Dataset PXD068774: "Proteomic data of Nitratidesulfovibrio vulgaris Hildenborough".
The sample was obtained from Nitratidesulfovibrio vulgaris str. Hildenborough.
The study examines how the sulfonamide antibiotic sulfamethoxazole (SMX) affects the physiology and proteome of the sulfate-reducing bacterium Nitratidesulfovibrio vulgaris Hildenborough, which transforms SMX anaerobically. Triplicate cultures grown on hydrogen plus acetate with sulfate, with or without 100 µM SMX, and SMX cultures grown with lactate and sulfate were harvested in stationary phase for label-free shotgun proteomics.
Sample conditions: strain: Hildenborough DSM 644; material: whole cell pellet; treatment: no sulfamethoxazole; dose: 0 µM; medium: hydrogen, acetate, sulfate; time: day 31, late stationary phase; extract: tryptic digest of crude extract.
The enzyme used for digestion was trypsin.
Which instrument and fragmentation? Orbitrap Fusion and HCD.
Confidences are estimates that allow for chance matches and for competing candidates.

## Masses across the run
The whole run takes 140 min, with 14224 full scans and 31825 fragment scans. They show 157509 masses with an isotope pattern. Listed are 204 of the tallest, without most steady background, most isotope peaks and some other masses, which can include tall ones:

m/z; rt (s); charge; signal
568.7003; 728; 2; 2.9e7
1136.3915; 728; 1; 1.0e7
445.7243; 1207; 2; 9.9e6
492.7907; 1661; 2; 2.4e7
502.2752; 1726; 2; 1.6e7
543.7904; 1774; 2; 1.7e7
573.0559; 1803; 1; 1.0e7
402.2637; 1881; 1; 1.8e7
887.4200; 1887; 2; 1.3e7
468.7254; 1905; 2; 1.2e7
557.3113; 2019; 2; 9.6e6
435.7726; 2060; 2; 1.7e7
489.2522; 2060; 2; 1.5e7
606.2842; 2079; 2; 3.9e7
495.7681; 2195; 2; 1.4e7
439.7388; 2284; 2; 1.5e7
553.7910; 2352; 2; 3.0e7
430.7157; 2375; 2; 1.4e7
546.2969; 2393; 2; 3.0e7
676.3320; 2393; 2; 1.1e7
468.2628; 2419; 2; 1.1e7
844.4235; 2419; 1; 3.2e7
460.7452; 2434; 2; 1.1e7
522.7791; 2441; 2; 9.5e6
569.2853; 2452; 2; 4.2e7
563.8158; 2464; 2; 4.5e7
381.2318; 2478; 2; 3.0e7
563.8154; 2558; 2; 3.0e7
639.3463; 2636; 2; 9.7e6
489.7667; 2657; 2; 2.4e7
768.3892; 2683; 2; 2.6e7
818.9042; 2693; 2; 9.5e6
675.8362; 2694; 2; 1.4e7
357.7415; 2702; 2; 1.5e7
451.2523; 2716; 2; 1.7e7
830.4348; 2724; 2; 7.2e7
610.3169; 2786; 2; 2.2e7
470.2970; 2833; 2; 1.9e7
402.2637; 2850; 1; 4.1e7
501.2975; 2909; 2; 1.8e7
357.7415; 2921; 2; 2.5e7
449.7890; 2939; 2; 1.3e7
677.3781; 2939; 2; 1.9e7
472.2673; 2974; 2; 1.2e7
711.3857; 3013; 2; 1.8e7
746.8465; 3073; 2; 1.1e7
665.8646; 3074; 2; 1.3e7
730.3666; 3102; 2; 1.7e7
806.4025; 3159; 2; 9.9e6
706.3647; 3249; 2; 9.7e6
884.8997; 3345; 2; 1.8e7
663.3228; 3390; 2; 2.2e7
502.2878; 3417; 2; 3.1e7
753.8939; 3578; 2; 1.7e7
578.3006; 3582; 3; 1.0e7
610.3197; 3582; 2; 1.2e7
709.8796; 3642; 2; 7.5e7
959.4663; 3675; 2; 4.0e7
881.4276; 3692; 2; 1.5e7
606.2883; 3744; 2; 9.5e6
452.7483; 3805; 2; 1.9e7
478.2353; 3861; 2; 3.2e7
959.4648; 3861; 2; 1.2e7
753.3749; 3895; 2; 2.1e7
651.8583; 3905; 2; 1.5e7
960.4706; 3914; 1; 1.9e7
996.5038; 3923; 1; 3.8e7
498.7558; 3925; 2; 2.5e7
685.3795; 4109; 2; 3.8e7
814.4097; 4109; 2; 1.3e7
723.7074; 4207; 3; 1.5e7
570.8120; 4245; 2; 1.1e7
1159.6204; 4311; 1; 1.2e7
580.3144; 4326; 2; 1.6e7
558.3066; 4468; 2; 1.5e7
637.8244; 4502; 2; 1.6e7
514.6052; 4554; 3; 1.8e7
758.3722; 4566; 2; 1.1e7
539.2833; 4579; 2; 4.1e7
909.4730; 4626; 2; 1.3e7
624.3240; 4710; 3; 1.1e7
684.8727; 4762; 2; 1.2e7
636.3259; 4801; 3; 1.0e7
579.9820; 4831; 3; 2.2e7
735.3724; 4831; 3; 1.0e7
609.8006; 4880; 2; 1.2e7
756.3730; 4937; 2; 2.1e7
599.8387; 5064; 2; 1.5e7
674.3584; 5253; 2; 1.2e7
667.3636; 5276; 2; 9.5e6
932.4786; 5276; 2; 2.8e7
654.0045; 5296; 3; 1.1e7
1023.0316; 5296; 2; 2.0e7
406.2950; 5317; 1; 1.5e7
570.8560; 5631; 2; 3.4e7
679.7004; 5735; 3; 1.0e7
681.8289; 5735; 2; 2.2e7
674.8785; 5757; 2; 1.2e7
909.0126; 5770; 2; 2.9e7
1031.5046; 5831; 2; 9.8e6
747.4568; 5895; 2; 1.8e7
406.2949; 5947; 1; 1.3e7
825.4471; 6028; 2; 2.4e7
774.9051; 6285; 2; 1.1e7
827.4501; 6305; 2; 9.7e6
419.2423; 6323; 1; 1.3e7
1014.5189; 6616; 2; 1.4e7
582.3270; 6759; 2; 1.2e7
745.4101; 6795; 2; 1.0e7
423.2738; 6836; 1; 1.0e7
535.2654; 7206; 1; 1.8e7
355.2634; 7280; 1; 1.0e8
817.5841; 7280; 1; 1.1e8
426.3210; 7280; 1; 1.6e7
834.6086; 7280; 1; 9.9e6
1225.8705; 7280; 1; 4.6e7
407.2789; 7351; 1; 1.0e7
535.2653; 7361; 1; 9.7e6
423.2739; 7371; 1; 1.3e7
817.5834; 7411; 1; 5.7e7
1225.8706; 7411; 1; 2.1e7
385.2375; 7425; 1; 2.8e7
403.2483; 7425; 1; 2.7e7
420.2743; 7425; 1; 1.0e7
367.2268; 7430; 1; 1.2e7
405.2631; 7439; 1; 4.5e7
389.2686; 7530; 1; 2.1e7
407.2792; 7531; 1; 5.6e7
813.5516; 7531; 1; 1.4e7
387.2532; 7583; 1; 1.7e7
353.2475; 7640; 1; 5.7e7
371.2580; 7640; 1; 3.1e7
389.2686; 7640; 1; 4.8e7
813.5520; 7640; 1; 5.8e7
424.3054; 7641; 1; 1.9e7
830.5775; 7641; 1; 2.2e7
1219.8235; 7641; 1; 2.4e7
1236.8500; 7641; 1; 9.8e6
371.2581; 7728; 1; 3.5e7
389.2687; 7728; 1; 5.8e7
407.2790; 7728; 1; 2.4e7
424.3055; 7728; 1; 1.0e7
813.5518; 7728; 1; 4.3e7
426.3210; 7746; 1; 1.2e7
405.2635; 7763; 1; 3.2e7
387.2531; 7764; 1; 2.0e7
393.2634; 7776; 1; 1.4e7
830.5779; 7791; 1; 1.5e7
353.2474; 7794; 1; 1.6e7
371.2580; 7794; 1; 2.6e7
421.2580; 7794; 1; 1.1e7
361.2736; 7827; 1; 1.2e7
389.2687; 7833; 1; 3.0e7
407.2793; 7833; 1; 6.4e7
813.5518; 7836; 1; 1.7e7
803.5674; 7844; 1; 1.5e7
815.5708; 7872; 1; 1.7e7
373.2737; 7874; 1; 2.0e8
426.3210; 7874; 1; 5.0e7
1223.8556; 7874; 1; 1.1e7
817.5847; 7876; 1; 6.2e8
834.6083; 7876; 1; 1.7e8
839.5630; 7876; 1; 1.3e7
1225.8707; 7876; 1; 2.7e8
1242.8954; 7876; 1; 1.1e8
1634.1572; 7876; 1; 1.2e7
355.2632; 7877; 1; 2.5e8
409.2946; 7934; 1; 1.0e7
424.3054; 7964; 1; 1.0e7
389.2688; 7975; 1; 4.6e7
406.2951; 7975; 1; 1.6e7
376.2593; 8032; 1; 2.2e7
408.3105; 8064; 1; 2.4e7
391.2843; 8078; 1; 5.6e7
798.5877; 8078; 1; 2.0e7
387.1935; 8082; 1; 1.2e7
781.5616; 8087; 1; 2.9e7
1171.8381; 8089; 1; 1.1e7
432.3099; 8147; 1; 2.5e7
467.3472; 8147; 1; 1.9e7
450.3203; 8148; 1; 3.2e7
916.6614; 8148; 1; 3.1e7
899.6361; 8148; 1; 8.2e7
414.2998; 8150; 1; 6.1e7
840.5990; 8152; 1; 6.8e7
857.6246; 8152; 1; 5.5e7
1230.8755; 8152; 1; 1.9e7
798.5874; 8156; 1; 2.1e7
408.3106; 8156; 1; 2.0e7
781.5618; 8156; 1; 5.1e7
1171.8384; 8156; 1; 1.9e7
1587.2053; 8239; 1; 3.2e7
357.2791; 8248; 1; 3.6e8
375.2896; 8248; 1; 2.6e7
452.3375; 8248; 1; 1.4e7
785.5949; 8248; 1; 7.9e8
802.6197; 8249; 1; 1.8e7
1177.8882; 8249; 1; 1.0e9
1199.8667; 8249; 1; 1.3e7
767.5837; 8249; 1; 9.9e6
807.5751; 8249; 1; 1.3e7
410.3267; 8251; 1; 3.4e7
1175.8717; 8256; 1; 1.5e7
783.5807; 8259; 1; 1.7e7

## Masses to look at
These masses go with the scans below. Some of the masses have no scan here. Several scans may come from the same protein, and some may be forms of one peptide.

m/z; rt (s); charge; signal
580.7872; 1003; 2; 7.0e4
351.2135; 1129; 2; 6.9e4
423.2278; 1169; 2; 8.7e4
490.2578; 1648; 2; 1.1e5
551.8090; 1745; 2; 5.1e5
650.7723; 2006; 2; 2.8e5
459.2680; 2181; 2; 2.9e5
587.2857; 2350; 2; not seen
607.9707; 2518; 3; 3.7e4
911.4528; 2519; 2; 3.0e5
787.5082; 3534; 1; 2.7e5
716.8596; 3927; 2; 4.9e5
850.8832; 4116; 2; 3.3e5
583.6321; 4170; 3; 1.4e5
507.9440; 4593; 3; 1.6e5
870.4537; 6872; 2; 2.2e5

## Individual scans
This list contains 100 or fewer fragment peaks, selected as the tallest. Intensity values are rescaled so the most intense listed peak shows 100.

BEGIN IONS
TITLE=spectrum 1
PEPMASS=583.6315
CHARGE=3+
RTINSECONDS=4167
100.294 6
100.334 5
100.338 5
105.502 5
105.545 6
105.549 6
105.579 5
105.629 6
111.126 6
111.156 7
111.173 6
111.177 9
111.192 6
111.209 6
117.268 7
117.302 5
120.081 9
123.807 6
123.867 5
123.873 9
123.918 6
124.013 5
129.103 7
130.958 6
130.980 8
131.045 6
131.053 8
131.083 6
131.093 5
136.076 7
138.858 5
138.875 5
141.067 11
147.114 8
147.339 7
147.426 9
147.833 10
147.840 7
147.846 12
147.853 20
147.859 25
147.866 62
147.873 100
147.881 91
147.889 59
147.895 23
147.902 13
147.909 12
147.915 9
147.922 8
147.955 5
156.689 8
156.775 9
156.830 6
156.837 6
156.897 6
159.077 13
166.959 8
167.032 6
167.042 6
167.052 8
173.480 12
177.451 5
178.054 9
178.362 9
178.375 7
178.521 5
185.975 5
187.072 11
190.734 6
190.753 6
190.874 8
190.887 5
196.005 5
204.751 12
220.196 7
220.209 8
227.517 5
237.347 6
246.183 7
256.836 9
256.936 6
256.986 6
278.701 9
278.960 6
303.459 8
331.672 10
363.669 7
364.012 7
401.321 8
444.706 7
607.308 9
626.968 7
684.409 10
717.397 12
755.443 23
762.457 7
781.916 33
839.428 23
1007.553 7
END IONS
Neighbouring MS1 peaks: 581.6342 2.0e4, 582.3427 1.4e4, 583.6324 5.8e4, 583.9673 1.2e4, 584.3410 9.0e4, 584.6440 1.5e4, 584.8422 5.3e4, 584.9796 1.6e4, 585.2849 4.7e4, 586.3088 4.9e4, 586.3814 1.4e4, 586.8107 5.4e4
Ions assigned:
y1 +K: 147.114
y2 +V: 246.183
y12++: 717.397
y13++ +E: 781.916
y14++ +D: 839.428
b2 +AD: 187.072
y1-H2O: 129.103
a2: 159.077
imm Y: 136.076
What it could be:
#1 ADEANLRQEIAYEVK, 90%
Source protein: Outer membrane efflux protein (DVU_3097, Q726L0)

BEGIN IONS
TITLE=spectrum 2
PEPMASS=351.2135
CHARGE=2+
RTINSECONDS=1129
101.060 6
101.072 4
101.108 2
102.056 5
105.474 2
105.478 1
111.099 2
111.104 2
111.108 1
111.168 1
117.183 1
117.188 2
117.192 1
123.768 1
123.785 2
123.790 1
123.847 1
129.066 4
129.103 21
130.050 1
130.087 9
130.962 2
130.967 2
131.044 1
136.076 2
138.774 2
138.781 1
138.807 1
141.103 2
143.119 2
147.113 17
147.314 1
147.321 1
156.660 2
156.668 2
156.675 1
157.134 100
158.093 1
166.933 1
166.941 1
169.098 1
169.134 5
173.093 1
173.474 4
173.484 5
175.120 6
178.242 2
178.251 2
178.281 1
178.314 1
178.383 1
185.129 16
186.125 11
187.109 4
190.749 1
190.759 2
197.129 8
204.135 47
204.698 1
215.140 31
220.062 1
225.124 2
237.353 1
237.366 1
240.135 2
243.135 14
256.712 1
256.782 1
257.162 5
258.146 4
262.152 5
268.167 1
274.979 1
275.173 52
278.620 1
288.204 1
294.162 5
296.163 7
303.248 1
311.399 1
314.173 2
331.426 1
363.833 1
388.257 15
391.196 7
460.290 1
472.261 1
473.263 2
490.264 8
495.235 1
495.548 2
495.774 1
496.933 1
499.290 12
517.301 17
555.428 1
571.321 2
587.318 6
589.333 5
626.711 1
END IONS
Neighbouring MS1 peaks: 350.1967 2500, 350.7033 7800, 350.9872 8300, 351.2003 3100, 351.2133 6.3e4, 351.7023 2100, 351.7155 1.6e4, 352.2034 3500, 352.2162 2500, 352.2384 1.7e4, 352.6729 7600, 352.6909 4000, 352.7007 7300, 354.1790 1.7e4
Ions assigned:
y1 +K: 147.113
y2 +G: 204.135
y3 +A: 275.173
y4 +I: 388.257
y5 +E: 517.301
b2 +AI: 185.129
b3 +E: 314.173
y1-H2O: 129.103
y1-NH3: 130.087
y2-H2O: 186.125
y2-NH3: 187.109
y3-H2O: 257.162
y3-NH3: 258.146
y5-H2O: 499.290
b3-H2O: 296.163
a2: 157.134
int AG-CO: 101.072
int AG: 129.066
int IE-CO: 215.140
int IE-H2O: 225.124
int IE: 243.135
imm K: 101.108
imm E: 102.056
What it could be:
#1 AIEIAGK, 65%
#2 ALELAGK, 35%
Source protein: Outer membrane efflux protein (DVU_3097, Q726L0)

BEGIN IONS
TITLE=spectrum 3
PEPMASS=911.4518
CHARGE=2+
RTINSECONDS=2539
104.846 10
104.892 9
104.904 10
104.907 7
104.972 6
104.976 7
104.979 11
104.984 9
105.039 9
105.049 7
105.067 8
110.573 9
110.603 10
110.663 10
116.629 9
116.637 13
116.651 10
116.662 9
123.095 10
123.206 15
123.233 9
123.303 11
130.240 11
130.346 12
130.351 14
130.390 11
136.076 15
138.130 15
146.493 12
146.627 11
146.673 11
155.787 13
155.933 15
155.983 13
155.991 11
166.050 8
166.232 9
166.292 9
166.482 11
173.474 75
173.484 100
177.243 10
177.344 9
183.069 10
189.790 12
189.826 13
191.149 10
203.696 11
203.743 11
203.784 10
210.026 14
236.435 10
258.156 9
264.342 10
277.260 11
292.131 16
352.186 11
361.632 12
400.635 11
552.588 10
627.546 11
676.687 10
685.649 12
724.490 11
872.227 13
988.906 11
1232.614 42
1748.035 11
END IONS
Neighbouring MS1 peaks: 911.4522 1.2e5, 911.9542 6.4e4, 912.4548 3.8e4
Ions assigned:
y12: 1232.614
b2 +YQ: 292.131
imm Y: 136.076
What it could be:
#1 YQAQVGTNTDVLDAQAK, 60%
Source protein: Outer membrane efflux protein (DVU_3097, Q726L0), if the peptide is right

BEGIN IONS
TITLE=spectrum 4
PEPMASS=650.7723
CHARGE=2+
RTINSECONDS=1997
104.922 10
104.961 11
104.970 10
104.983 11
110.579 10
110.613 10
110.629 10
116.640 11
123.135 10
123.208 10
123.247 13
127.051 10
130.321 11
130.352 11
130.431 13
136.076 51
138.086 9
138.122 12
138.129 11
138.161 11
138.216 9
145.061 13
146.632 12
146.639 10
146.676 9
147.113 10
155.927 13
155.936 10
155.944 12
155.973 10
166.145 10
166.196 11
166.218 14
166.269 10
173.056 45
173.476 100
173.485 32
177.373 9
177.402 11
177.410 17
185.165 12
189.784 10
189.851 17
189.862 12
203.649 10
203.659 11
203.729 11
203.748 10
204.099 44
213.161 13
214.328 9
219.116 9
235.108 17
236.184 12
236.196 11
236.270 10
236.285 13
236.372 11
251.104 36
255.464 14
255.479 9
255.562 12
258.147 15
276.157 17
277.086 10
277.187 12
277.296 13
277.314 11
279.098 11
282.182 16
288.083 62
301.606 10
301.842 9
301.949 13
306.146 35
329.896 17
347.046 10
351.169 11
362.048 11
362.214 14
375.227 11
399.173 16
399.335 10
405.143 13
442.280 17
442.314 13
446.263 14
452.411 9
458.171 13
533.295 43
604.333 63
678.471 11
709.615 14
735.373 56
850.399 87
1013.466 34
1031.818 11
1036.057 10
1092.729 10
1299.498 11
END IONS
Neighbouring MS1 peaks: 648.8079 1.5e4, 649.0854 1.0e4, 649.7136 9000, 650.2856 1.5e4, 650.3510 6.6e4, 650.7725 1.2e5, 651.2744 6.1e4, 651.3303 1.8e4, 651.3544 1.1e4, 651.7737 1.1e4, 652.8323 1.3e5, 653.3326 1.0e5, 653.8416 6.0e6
Ions assigned:
y1 +K: 147.113
y2 +E: 276.157
y3 +V: 375.227
y4 +A: 446.263
y5 +S: 533.295
y6 +A: 604.333
y7 +M: 735.373
y8 +D: 850.399
y9 +Y: 1013.466
b2 +GD: 173.056
b3 +D: 288.083
y2-H2O: 258.147
a2: 145.061
int DMAS: 405.143
imm Y: 136.076
What it could be:
#1 GDDYDMASAVEK, 99%
Source protein: Outer membrane efflux protein (DVU_3097, Q726L0)

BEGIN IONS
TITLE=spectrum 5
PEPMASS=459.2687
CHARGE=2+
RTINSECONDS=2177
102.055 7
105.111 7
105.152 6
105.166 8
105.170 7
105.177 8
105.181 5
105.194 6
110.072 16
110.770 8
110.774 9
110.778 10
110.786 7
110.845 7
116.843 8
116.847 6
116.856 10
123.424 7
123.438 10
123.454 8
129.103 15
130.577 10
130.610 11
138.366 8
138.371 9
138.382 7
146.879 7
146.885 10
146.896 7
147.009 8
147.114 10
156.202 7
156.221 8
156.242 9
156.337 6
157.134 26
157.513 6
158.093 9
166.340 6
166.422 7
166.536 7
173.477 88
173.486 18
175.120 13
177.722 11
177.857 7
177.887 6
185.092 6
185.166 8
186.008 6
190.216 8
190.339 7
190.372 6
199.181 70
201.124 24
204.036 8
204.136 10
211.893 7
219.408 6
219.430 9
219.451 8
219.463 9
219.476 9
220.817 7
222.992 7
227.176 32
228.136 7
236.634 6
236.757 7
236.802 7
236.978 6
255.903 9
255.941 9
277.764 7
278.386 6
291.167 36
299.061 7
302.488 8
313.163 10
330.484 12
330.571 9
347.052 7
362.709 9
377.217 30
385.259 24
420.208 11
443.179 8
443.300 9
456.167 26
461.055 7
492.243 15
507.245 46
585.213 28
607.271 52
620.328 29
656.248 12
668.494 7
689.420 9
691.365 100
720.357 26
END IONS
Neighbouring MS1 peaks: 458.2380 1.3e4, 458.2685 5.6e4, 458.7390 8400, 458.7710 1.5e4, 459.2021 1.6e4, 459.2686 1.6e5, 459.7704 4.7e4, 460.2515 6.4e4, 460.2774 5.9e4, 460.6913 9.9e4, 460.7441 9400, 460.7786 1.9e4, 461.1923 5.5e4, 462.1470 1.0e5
Ions assigned:
y1 +K: 147.114
y2 +G: 204.136
y3 +S: 291.167
y4 +E: 420.208
y5 +S: 507.245
y6 +I: 620.328
y7 +A: 691.365
b2 +LL: 227.176
y1-H2O: 129.103
a2: 199.181
imm E: 102.055
What it could be:
#1 LLAISESGK, 99%
Source protein: Outer membrane efflux protein (DVU_3097, Q726L0)

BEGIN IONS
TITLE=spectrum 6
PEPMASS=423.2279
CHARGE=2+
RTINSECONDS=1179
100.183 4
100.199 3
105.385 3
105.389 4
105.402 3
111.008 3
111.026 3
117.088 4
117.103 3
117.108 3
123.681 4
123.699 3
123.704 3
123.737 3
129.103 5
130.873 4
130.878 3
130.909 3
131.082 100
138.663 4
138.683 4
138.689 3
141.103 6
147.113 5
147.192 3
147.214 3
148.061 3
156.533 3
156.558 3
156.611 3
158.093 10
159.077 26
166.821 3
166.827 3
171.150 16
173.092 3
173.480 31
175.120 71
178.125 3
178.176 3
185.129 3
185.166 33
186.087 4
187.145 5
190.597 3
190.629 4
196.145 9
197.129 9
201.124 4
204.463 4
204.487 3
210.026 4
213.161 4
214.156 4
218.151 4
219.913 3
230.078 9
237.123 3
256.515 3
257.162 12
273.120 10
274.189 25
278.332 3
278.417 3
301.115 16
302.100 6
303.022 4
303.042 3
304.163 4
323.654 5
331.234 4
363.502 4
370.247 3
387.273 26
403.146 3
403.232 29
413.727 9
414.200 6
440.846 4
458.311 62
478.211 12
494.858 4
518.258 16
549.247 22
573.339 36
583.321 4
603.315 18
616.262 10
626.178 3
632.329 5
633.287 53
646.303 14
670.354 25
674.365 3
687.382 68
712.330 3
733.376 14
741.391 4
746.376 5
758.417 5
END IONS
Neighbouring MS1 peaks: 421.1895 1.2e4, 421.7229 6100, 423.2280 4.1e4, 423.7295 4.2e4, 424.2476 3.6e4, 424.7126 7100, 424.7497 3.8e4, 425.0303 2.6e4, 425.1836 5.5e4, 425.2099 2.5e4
Ions assigned:
y1 +R: 175.120
y2 +V: 274.189
y3 +L: 387.273
y4 +A: 458.311
y5 +D: 573.339
y6 +N: 687.382
y7 +A: 758.417
b2 +SA: 159.077
b3 +N: 273.120
y1-NH3: 158.093
y2-NH3: 257.162
y3-NH3: 370.247
y6-NH3: 670.354
y7-NH3: 741.391
a2: 131.082
int AL: 185.129
int LV-CO: 185.166
int AN: 186.087
int LV: 213.161
int ND: 230.078
int AND: 301.115
int NDAL: 414.200
What it could be:
#1 SANDALVR, 99%
Source protein: Outer membrane efflux protein (DVU_3097, Q726L0)

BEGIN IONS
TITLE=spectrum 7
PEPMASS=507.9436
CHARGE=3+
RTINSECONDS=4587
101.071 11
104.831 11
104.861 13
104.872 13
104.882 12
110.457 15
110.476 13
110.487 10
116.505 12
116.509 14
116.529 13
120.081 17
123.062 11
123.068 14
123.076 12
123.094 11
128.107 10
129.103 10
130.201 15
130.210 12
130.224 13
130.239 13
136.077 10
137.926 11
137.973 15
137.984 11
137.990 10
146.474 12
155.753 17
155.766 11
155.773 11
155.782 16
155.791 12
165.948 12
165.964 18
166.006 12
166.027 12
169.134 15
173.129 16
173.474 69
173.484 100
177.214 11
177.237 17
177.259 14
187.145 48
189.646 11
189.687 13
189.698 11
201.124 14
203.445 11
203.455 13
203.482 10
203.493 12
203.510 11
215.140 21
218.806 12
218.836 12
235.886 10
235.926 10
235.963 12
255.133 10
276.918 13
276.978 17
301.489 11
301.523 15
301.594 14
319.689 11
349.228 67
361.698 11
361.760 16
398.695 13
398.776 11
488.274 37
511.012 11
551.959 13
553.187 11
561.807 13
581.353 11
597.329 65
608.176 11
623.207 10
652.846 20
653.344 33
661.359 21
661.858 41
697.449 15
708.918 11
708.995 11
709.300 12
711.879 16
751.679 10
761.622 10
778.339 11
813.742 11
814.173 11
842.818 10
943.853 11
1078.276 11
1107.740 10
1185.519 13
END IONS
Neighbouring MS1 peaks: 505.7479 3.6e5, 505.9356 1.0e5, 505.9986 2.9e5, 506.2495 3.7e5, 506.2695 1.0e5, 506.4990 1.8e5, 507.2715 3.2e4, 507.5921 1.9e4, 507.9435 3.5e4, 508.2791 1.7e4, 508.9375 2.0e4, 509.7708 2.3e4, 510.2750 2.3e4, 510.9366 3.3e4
Ions assigned:
y6: 697.449
y6++: 349.228
y8++ +YD: 488.274
y9++ +F: 561.807
y10++ +A: 597.329
y11++ +Q: 661.359
y12++ +T: 711.879
b2 +VT: 201.124
y5-NH3: 581.353
y11-NH3++: 652.846
a2: 173.129
imm Q: 101.071
imm F: 120.081
imm Y: 136.077
What it could be:
#1 VTQAFYDVGLRPR, 99%
Source protein: Outer membrane efflux protein (DVU_3097, Q726L0)

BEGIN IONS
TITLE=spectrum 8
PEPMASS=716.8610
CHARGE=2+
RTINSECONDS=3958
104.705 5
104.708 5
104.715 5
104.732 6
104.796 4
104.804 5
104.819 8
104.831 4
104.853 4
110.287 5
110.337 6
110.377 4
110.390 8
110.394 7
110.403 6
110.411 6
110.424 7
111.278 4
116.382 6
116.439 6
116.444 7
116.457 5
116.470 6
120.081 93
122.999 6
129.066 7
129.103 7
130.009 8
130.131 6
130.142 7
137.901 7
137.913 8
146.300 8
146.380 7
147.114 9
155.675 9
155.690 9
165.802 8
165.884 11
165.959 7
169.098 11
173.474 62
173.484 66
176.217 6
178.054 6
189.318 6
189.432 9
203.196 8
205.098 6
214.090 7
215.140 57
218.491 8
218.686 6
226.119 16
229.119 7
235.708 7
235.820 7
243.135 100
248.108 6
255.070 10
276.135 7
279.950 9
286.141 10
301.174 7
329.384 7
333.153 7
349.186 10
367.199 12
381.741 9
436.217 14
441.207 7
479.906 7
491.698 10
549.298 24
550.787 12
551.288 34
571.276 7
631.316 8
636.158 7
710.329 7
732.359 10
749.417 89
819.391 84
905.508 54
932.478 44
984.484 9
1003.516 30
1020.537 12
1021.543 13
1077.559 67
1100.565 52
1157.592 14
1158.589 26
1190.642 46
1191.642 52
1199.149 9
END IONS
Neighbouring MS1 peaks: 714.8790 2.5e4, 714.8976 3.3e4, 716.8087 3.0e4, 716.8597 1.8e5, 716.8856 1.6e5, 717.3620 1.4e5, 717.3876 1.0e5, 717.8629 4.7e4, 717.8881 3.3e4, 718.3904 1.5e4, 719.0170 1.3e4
Ions assigned:
y1 +K: 147.114
y3 +GY: 367.199
y5 +TY: 631.316
y6 +T: 732.359
y7 +S: 819.391
y8 +L: 932.478
y9 +A: 1003.516
y10 +P: 1100.565
y10++: 550.787
y11 +G: 1157.592
b2 +GA: 129.066
b3 +F: 276.135
b4 +G: 333.153
y1-H2O: 129.103
int GPA: 226.119
imm F: 120.081
What it could be:
#1 GAFGPALSTTYGYK, 99%
Source protein: Outer membrane efflux protein (DVU_3097, Q726L0)
Another precursor seems to contribute: IELGDGVSIISSSR, 2+, precursor 716.89. Ions: b2 243.135, y3 349.186, y4 436.217, y5 549.298, y7 749.417, y9 905.508, y10 1020.537, y11 1077.559, y12 1190.642

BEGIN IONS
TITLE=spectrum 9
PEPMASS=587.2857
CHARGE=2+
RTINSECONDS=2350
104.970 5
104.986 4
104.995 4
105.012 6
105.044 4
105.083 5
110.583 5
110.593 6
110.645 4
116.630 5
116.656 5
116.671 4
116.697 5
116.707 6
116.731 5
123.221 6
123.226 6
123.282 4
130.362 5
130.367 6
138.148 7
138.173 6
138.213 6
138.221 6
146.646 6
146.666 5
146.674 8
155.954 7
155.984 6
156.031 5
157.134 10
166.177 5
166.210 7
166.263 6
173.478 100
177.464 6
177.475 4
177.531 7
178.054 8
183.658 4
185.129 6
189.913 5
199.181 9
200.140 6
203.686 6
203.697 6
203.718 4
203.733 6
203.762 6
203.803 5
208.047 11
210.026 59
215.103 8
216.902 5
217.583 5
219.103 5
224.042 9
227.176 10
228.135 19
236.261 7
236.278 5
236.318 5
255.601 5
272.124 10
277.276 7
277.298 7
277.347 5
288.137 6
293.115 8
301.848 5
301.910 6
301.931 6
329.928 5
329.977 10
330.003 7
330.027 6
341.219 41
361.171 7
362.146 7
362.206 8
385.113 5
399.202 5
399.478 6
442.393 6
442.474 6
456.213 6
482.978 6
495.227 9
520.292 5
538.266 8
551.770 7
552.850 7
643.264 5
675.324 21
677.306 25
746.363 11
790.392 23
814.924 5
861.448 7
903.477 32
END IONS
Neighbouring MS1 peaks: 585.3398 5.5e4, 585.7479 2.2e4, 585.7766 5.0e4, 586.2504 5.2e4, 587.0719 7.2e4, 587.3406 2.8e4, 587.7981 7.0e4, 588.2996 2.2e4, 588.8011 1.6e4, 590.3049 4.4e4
Ions assigned:
y4: 538.266
y5 +H: 675.324
y6 +A: 746.363
y8++ +DQ: 495.227
y9++ +L: 551.770
b2 +AL: 185.129
a2: 157.134
What it could be:
#1 ALDQAHEAYR, 90%
Source protein: Outer membrane efflux protein (DVU_3097, Q726L0)

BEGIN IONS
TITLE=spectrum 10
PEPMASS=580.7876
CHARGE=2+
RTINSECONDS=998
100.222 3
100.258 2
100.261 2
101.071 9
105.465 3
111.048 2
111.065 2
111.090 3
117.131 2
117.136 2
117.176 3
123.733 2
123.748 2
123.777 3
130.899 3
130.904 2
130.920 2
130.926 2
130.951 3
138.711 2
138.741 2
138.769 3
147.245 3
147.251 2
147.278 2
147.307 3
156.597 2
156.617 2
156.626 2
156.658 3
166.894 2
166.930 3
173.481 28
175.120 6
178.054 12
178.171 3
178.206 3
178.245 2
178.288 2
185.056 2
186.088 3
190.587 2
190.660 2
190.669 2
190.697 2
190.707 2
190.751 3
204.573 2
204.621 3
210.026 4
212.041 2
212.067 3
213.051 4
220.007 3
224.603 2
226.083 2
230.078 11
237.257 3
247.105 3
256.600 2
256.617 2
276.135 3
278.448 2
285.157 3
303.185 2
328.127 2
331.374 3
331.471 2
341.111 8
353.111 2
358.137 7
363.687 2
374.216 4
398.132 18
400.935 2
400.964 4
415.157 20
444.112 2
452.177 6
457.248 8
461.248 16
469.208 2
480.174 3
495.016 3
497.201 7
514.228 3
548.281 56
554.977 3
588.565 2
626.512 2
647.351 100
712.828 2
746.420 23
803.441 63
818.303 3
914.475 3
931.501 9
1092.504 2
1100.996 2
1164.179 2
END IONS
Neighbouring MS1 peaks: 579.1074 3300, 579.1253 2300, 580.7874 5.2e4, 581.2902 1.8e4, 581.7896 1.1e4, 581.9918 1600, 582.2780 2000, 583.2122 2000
Ions assigned:
y1 +R: 175.120
y4 +GAA: 374.216
y5 +S: 461.248
y6 +S: 548.281
y7 +V: 647.351
y8 +V: 746.420
y9 +G: 803.441
y10 +Q: 931.501
b2 +DN: 230.078
b3 +Q: 358.137
b4 +G: 415.157
b5 +V: 514.228
y10-NH3: 914.475
y10-H2O++: 457.248
b2-H2O: 212.067
b2-NH3: 213.051
b3-NH3: 341.111
b4-NH3: 398.132
b5-NH3: 497.201
int QG: 186.088
int QGV: 285.157
imm Q: 101.071
What it could be:
#1 DNQGVVSSGAAR, 99%
Source protein: Outer membrane efflux protein (DVU_3097, Q726L0)

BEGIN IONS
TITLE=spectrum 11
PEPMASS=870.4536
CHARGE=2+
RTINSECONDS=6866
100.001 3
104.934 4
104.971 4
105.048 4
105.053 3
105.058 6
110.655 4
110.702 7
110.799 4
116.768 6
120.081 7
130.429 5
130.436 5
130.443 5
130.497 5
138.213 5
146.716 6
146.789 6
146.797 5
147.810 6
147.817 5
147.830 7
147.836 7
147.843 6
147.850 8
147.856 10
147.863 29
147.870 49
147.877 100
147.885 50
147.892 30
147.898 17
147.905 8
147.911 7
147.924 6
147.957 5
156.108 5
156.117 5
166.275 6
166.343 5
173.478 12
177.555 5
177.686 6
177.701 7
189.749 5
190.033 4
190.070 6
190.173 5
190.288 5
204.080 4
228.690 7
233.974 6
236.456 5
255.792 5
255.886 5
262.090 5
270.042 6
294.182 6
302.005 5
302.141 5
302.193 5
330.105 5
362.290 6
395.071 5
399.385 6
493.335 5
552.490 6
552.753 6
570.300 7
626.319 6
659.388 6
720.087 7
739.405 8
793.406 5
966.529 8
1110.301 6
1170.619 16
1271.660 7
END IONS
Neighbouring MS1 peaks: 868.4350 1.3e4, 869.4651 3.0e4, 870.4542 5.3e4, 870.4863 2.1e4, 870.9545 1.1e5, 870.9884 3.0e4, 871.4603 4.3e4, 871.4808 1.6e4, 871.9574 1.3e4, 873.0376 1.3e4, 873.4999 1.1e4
Ions assigned:
y5: 626.319
y6 +L: 739.405
y8 +NI: 966.529
y10 +GF: 1170.619
y11 +T: 1271.660
b5: 570.300
a3: 294.182
imm F: 120.081
What it could be:
#1 [Gln->pyro-Glu]-QPLFTGFNILSTYQK, 90%
Source protein: Outer membrane efflux protein (DVU_3097, Q726L0)

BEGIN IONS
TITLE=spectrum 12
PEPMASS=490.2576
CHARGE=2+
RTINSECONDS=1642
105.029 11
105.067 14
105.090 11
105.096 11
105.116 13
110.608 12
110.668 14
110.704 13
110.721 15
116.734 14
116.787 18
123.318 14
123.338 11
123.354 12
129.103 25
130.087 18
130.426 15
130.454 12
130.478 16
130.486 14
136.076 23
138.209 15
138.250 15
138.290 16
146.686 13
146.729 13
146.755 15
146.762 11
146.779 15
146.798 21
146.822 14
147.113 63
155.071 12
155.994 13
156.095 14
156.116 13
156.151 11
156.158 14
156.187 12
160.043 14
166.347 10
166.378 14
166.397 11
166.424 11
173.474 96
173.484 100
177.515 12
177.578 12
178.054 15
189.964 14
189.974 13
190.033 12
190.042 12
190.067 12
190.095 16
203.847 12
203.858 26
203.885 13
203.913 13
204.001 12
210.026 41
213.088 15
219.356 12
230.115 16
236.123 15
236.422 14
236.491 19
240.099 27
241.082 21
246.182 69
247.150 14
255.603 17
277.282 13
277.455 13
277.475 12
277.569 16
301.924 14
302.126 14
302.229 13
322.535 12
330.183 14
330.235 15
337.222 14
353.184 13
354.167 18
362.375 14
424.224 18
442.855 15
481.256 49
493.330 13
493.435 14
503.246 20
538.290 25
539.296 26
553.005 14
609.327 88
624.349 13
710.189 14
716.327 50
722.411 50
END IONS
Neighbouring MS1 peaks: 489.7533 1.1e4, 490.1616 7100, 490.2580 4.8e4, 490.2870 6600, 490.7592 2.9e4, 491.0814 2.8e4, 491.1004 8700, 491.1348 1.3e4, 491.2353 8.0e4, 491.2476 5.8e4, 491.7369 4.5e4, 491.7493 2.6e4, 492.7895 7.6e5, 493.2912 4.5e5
Ions assigned:
y1 +K: 147.113
y2 +V: 246.182
y4 +YE: 538.290
y5 +A: 609.327
y6 +I: 722.411
y1-H2O: 129.103
y1-NH3: 130.087
b2-H2O: 240.099
b2-NH3: 241.082
b3-H2O: 353.184
b3-NH3: 354.167
b4-H2O: 424.224
b6-H2O: 716.327
a2: 230.115
prec-H2O++: 481.256
imm Y: 136.076
What it could be:
#1 QEIAYEVK, 90%
Source protein: Outer membrane efflux protein (DVU_3097, Q726L0)

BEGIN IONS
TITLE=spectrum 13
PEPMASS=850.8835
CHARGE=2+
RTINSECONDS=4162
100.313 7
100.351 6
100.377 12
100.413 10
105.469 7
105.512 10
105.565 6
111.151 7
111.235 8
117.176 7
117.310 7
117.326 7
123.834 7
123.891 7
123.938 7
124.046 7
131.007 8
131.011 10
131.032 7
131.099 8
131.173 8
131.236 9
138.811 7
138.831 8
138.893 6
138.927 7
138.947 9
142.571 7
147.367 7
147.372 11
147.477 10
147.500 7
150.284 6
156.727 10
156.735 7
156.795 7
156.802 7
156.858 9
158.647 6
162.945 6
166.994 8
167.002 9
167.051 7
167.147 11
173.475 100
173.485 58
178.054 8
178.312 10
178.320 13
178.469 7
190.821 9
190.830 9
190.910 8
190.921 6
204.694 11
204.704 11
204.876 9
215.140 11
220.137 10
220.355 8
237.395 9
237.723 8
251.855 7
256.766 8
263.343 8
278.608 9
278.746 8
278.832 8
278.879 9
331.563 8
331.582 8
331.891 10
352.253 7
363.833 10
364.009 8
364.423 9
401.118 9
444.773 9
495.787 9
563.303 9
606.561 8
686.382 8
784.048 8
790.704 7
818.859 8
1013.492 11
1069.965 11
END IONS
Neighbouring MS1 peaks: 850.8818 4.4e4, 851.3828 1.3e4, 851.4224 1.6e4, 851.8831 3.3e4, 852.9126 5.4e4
Ions assigned:
y5: 563.303
y8 +YTW: 1013.492
a2: 215.140
What it could be:
#1 ELDNDTYTWTMGVR, 60%
Source protein: Outer membrane efflux protein (DVU_3097, Q726L0), if the peptide is right

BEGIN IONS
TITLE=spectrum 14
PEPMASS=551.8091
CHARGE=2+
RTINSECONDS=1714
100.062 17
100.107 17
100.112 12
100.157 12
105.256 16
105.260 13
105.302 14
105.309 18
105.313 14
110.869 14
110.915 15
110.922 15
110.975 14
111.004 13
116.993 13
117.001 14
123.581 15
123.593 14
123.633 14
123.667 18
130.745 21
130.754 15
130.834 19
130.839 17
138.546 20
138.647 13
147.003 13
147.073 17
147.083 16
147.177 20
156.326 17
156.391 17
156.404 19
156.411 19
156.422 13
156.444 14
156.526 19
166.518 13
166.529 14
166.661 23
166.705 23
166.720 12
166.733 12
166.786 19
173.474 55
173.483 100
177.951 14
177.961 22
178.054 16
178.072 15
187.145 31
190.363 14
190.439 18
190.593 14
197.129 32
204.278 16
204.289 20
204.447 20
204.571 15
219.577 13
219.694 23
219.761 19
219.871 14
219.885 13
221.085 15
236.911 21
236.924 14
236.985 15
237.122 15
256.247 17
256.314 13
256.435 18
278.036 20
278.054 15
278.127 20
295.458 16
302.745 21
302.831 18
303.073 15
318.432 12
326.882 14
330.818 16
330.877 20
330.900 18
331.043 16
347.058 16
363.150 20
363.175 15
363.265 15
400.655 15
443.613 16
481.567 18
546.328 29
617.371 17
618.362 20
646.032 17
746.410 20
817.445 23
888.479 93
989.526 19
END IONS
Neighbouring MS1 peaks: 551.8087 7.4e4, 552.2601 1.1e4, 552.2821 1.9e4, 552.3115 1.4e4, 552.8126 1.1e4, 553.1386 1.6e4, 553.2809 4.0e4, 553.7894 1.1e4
Ions assigned:
y6: 546.328
y7 +A: 617.371
y8 +E: 746.410
y9 +A: 817.445
y10 +A: 888.479
y11 +T: 989.526
b2-H2O: 197.129
a2: 187.145
What it could be:
#1 LTAAEAGLTGAK, 90%
Source protein: Outer membrane efflux protein (DVU_3097, Q726L0)

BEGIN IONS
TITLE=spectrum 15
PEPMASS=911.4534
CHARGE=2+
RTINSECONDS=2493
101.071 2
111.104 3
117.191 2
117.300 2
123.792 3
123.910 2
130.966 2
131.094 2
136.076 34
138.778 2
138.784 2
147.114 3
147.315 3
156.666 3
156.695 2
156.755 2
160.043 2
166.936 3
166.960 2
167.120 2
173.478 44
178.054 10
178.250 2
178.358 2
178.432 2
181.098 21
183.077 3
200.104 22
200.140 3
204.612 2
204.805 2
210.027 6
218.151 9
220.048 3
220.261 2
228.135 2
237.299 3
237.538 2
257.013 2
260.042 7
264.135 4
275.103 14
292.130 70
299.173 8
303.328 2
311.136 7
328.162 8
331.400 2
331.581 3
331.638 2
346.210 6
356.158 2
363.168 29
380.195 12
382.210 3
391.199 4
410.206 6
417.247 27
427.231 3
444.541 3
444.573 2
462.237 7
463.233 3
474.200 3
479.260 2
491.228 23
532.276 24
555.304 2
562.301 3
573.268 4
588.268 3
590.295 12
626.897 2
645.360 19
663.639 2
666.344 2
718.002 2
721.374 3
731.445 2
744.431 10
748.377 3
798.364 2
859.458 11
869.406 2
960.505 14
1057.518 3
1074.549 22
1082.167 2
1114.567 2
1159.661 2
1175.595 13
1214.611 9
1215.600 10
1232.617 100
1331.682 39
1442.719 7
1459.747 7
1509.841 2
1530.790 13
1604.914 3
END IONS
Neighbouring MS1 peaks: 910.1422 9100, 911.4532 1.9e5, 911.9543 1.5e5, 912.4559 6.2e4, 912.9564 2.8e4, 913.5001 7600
Ions assigned:
y1 +K: 147.114
y2 +A: 218.151
y3 +Q: 346.210
y4 +A: 417.247
y5 +D: 532.276
y6 +L: 645.360
y7 +V: 744.431
y8 +D: 859.458
y9 +T: 960.505
y10 +N: 1074.549
y11 +T: 1175.595
y12 +G: 1232.617
y13 +V: 1331.682
y13++: 666.344
y14 +Q: 1459.747
y15 +A: 1530.790
b2 +YQ: 292.130
b3 +A: 363.168
b4 +Q: 491.228
b5 +V: 590.295
y2-H2O: 200.140
y10-NH3: 1057.518
y12-H2O: 1214.611
y12-NH3: 1215.600
y14-NH3: 1442.719
y14-H2O++: 721.374
b2-NH3: 275.103
b4-NH3: 474.200
b5-NH3: 573.268
a2: 264.135
a4: 463.233
a5: 562.301
int QA: 200.104
int QV: 228.135
int AQV: 299.173
int QAQ: 328.162
int QAQV: 427.231
imm Q: 101.071
imm Y: 136.076
What it could be:
#1 YQAQVGTNTDVLDAQAK, 99%
Source protein: Outer membrane efflux protein (DVU_3097, Q726L0)

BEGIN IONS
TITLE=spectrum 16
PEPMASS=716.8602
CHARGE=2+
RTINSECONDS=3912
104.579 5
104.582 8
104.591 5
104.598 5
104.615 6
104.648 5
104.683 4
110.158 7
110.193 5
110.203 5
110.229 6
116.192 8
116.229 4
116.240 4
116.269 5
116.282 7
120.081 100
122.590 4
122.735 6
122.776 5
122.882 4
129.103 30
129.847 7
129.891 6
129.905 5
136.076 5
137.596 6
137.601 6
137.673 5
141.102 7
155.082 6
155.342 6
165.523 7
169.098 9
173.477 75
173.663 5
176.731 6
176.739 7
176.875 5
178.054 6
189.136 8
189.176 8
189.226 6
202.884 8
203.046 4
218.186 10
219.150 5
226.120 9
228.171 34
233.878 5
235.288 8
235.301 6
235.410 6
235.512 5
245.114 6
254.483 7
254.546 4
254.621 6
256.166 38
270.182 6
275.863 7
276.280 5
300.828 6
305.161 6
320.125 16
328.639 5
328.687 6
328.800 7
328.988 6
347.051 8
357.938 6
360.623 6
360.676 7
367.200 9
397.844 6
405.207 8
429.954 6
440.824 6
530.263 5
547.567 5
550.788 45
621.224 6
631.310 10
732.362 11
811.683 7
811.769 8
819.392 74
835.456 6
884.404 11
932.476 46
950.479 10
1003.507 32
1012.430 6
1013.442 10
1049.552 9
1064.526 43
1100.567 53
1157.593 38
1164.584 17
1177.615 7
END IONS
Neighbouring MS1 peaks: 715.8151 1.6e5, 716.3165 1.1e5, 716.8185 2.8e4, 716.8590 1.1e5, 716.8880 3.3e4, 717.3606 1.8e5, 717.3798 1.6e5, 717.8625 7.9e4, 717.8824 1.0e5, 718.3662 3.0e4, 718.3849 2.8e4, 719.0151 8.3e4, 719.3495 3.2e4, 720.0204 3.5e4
The same precursor as scan 8. Recurring here: scan 8's y5, y6, y7, y8, y9, y10, y10++ and y11.
Ions assigned:
y3 +GYK: 367.200
y4 +Y: 530.263
y5 +T: 631.310
y6 +T: 732.362
y7 +S: 819.392
y8 +L: 932.476
y9 +A: 1003.507
y10 +P: 1100.567
y10++: 550.788
y11 +G: 1157.593
y1-H2O: 129.103
int GPA: 226.120
imm F: 120.081
imm Y: 136.076
What it could be:
#1 GAFGPALSTTYGYK, 99%
Source protein: Outer membrane efflux protein (DVU_3097, Q726L0)
Another precursor seems to contribute: GVIDVDSPDIIYK, 2+, precursor 717.38. Ions: b3 270.182, y7 835.456, y9 1049.552, y10 1164.584

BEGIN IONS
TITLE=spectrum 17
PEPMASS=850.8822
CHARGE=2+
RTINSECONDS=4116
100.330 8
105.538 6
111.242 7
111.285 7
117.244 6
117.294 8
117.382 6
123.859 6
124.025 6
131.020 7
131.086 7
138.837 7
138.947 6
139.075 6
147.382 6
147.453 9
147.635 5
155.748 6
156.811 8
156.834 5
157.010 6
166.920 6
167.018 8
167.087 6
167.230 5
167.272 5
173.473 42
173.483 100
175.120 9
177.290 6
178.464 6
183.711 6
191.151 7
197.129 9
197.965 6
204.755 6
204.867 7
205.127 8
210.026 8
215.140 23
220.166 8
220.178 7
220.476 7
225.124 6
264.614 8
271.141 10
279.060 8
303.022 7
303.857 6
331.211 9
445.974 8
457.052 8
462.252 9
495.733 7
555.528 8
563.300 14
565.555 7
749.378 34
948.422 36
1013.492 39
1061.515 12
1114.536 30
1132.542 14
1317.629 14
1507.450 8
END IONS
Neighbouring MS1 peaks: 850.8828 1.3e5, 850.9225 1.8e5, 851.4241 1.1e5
Ions assigned:
y1 +R: 175.120
y3 +GV: 331.211
y4 +M: 462.252
y5 +T: 563.300
y6 +W: 749.378
y8 +YT: 1013.492
y9 +T: 1114.536
b2-H2O: 225.124
a2: 215.140
What it could be:
#1 ELDNDTYTWTMGVR, 99%
Source protein: Outer membrane efflux protein (DVU_3097, Q726L0)
Another precursor seems to contribute: GAAALGQALGC[Carbamidomethyl]DGLEAAR, 2+, precursor 850.92. Ions: b4 271.141, y9 948.422, y10 1061.515, y11 1132.542, y13 1317.629

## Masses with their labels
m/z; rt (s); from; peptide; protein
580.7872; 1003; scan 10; DNQGVVSSGAAR; Outer membrane efflux protein (Q726L0)
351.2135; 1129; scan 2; AIEIAGK (I or L uncertain); Outer membrane efflux protein (Q726L0)
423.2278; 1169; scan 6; SANDALVR; Outer membrane efflux protein (Q726L0)
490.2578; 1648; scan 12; QEIAYEVK; Outer membrane efflux protein (Q726L0)
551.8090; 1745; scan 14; LTAAEAGLTGAK; Outer membrane efflux protein (Q726L0)
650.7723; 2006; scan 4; GDDYDMASAVEK; Outer membrane efflux protein (Q726L0)
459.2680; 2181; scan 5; LLAISESGK; Outer membrane efflux protein (Q726L0)
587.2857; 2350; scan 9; ALDQAHEAYR; Outer membrane efflux protein (Q726L0)
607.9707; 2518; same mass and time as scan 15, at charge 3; YQAQVGTNTDVLDAQAK; Outer membrane efflux protein (Q726L0)
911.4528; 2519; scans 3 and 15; YQAQVGTNTDVLDAQAK; Outer membrane efflux protein (Q726L0)
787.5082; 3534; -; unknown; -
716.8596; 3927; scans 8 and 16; GAFGPALSTTYGYK; Outer membrane efflux protein (Q726L0)
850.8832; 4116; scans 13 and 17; ELDNDTYTWTMGVR; Outer membrane efflux protein (Q726L0)
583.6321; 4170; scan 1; ADEANLRQEIAYEVK; Outer membrane efflux protein (Q726L0)
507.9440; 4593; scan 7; VTQAFYDVGLRPR; Outer membrane efflux protein (Q726L0)
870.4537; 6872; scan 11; [Gln->pyro-Glu]-QPLFTGFNILSTYQK; Outer membrane efflux protein (Q726L0)

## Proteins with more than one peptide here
- Scans 1, 2, 4, 5, 6, 7, 8, 9, 10, 11, 12, 14, 15, 16 and 17: 14 peptides of Outer membrane efflux protein (DVU_3097, Q726L0). These scans cover residues 26-37, 41-52, 64-77, 89-117, 156-163, 170-182, 260-266, 339-353, 356-364, 372-381 and 387-415 of its 439 residues. Scans 3 and 13 may belong here too.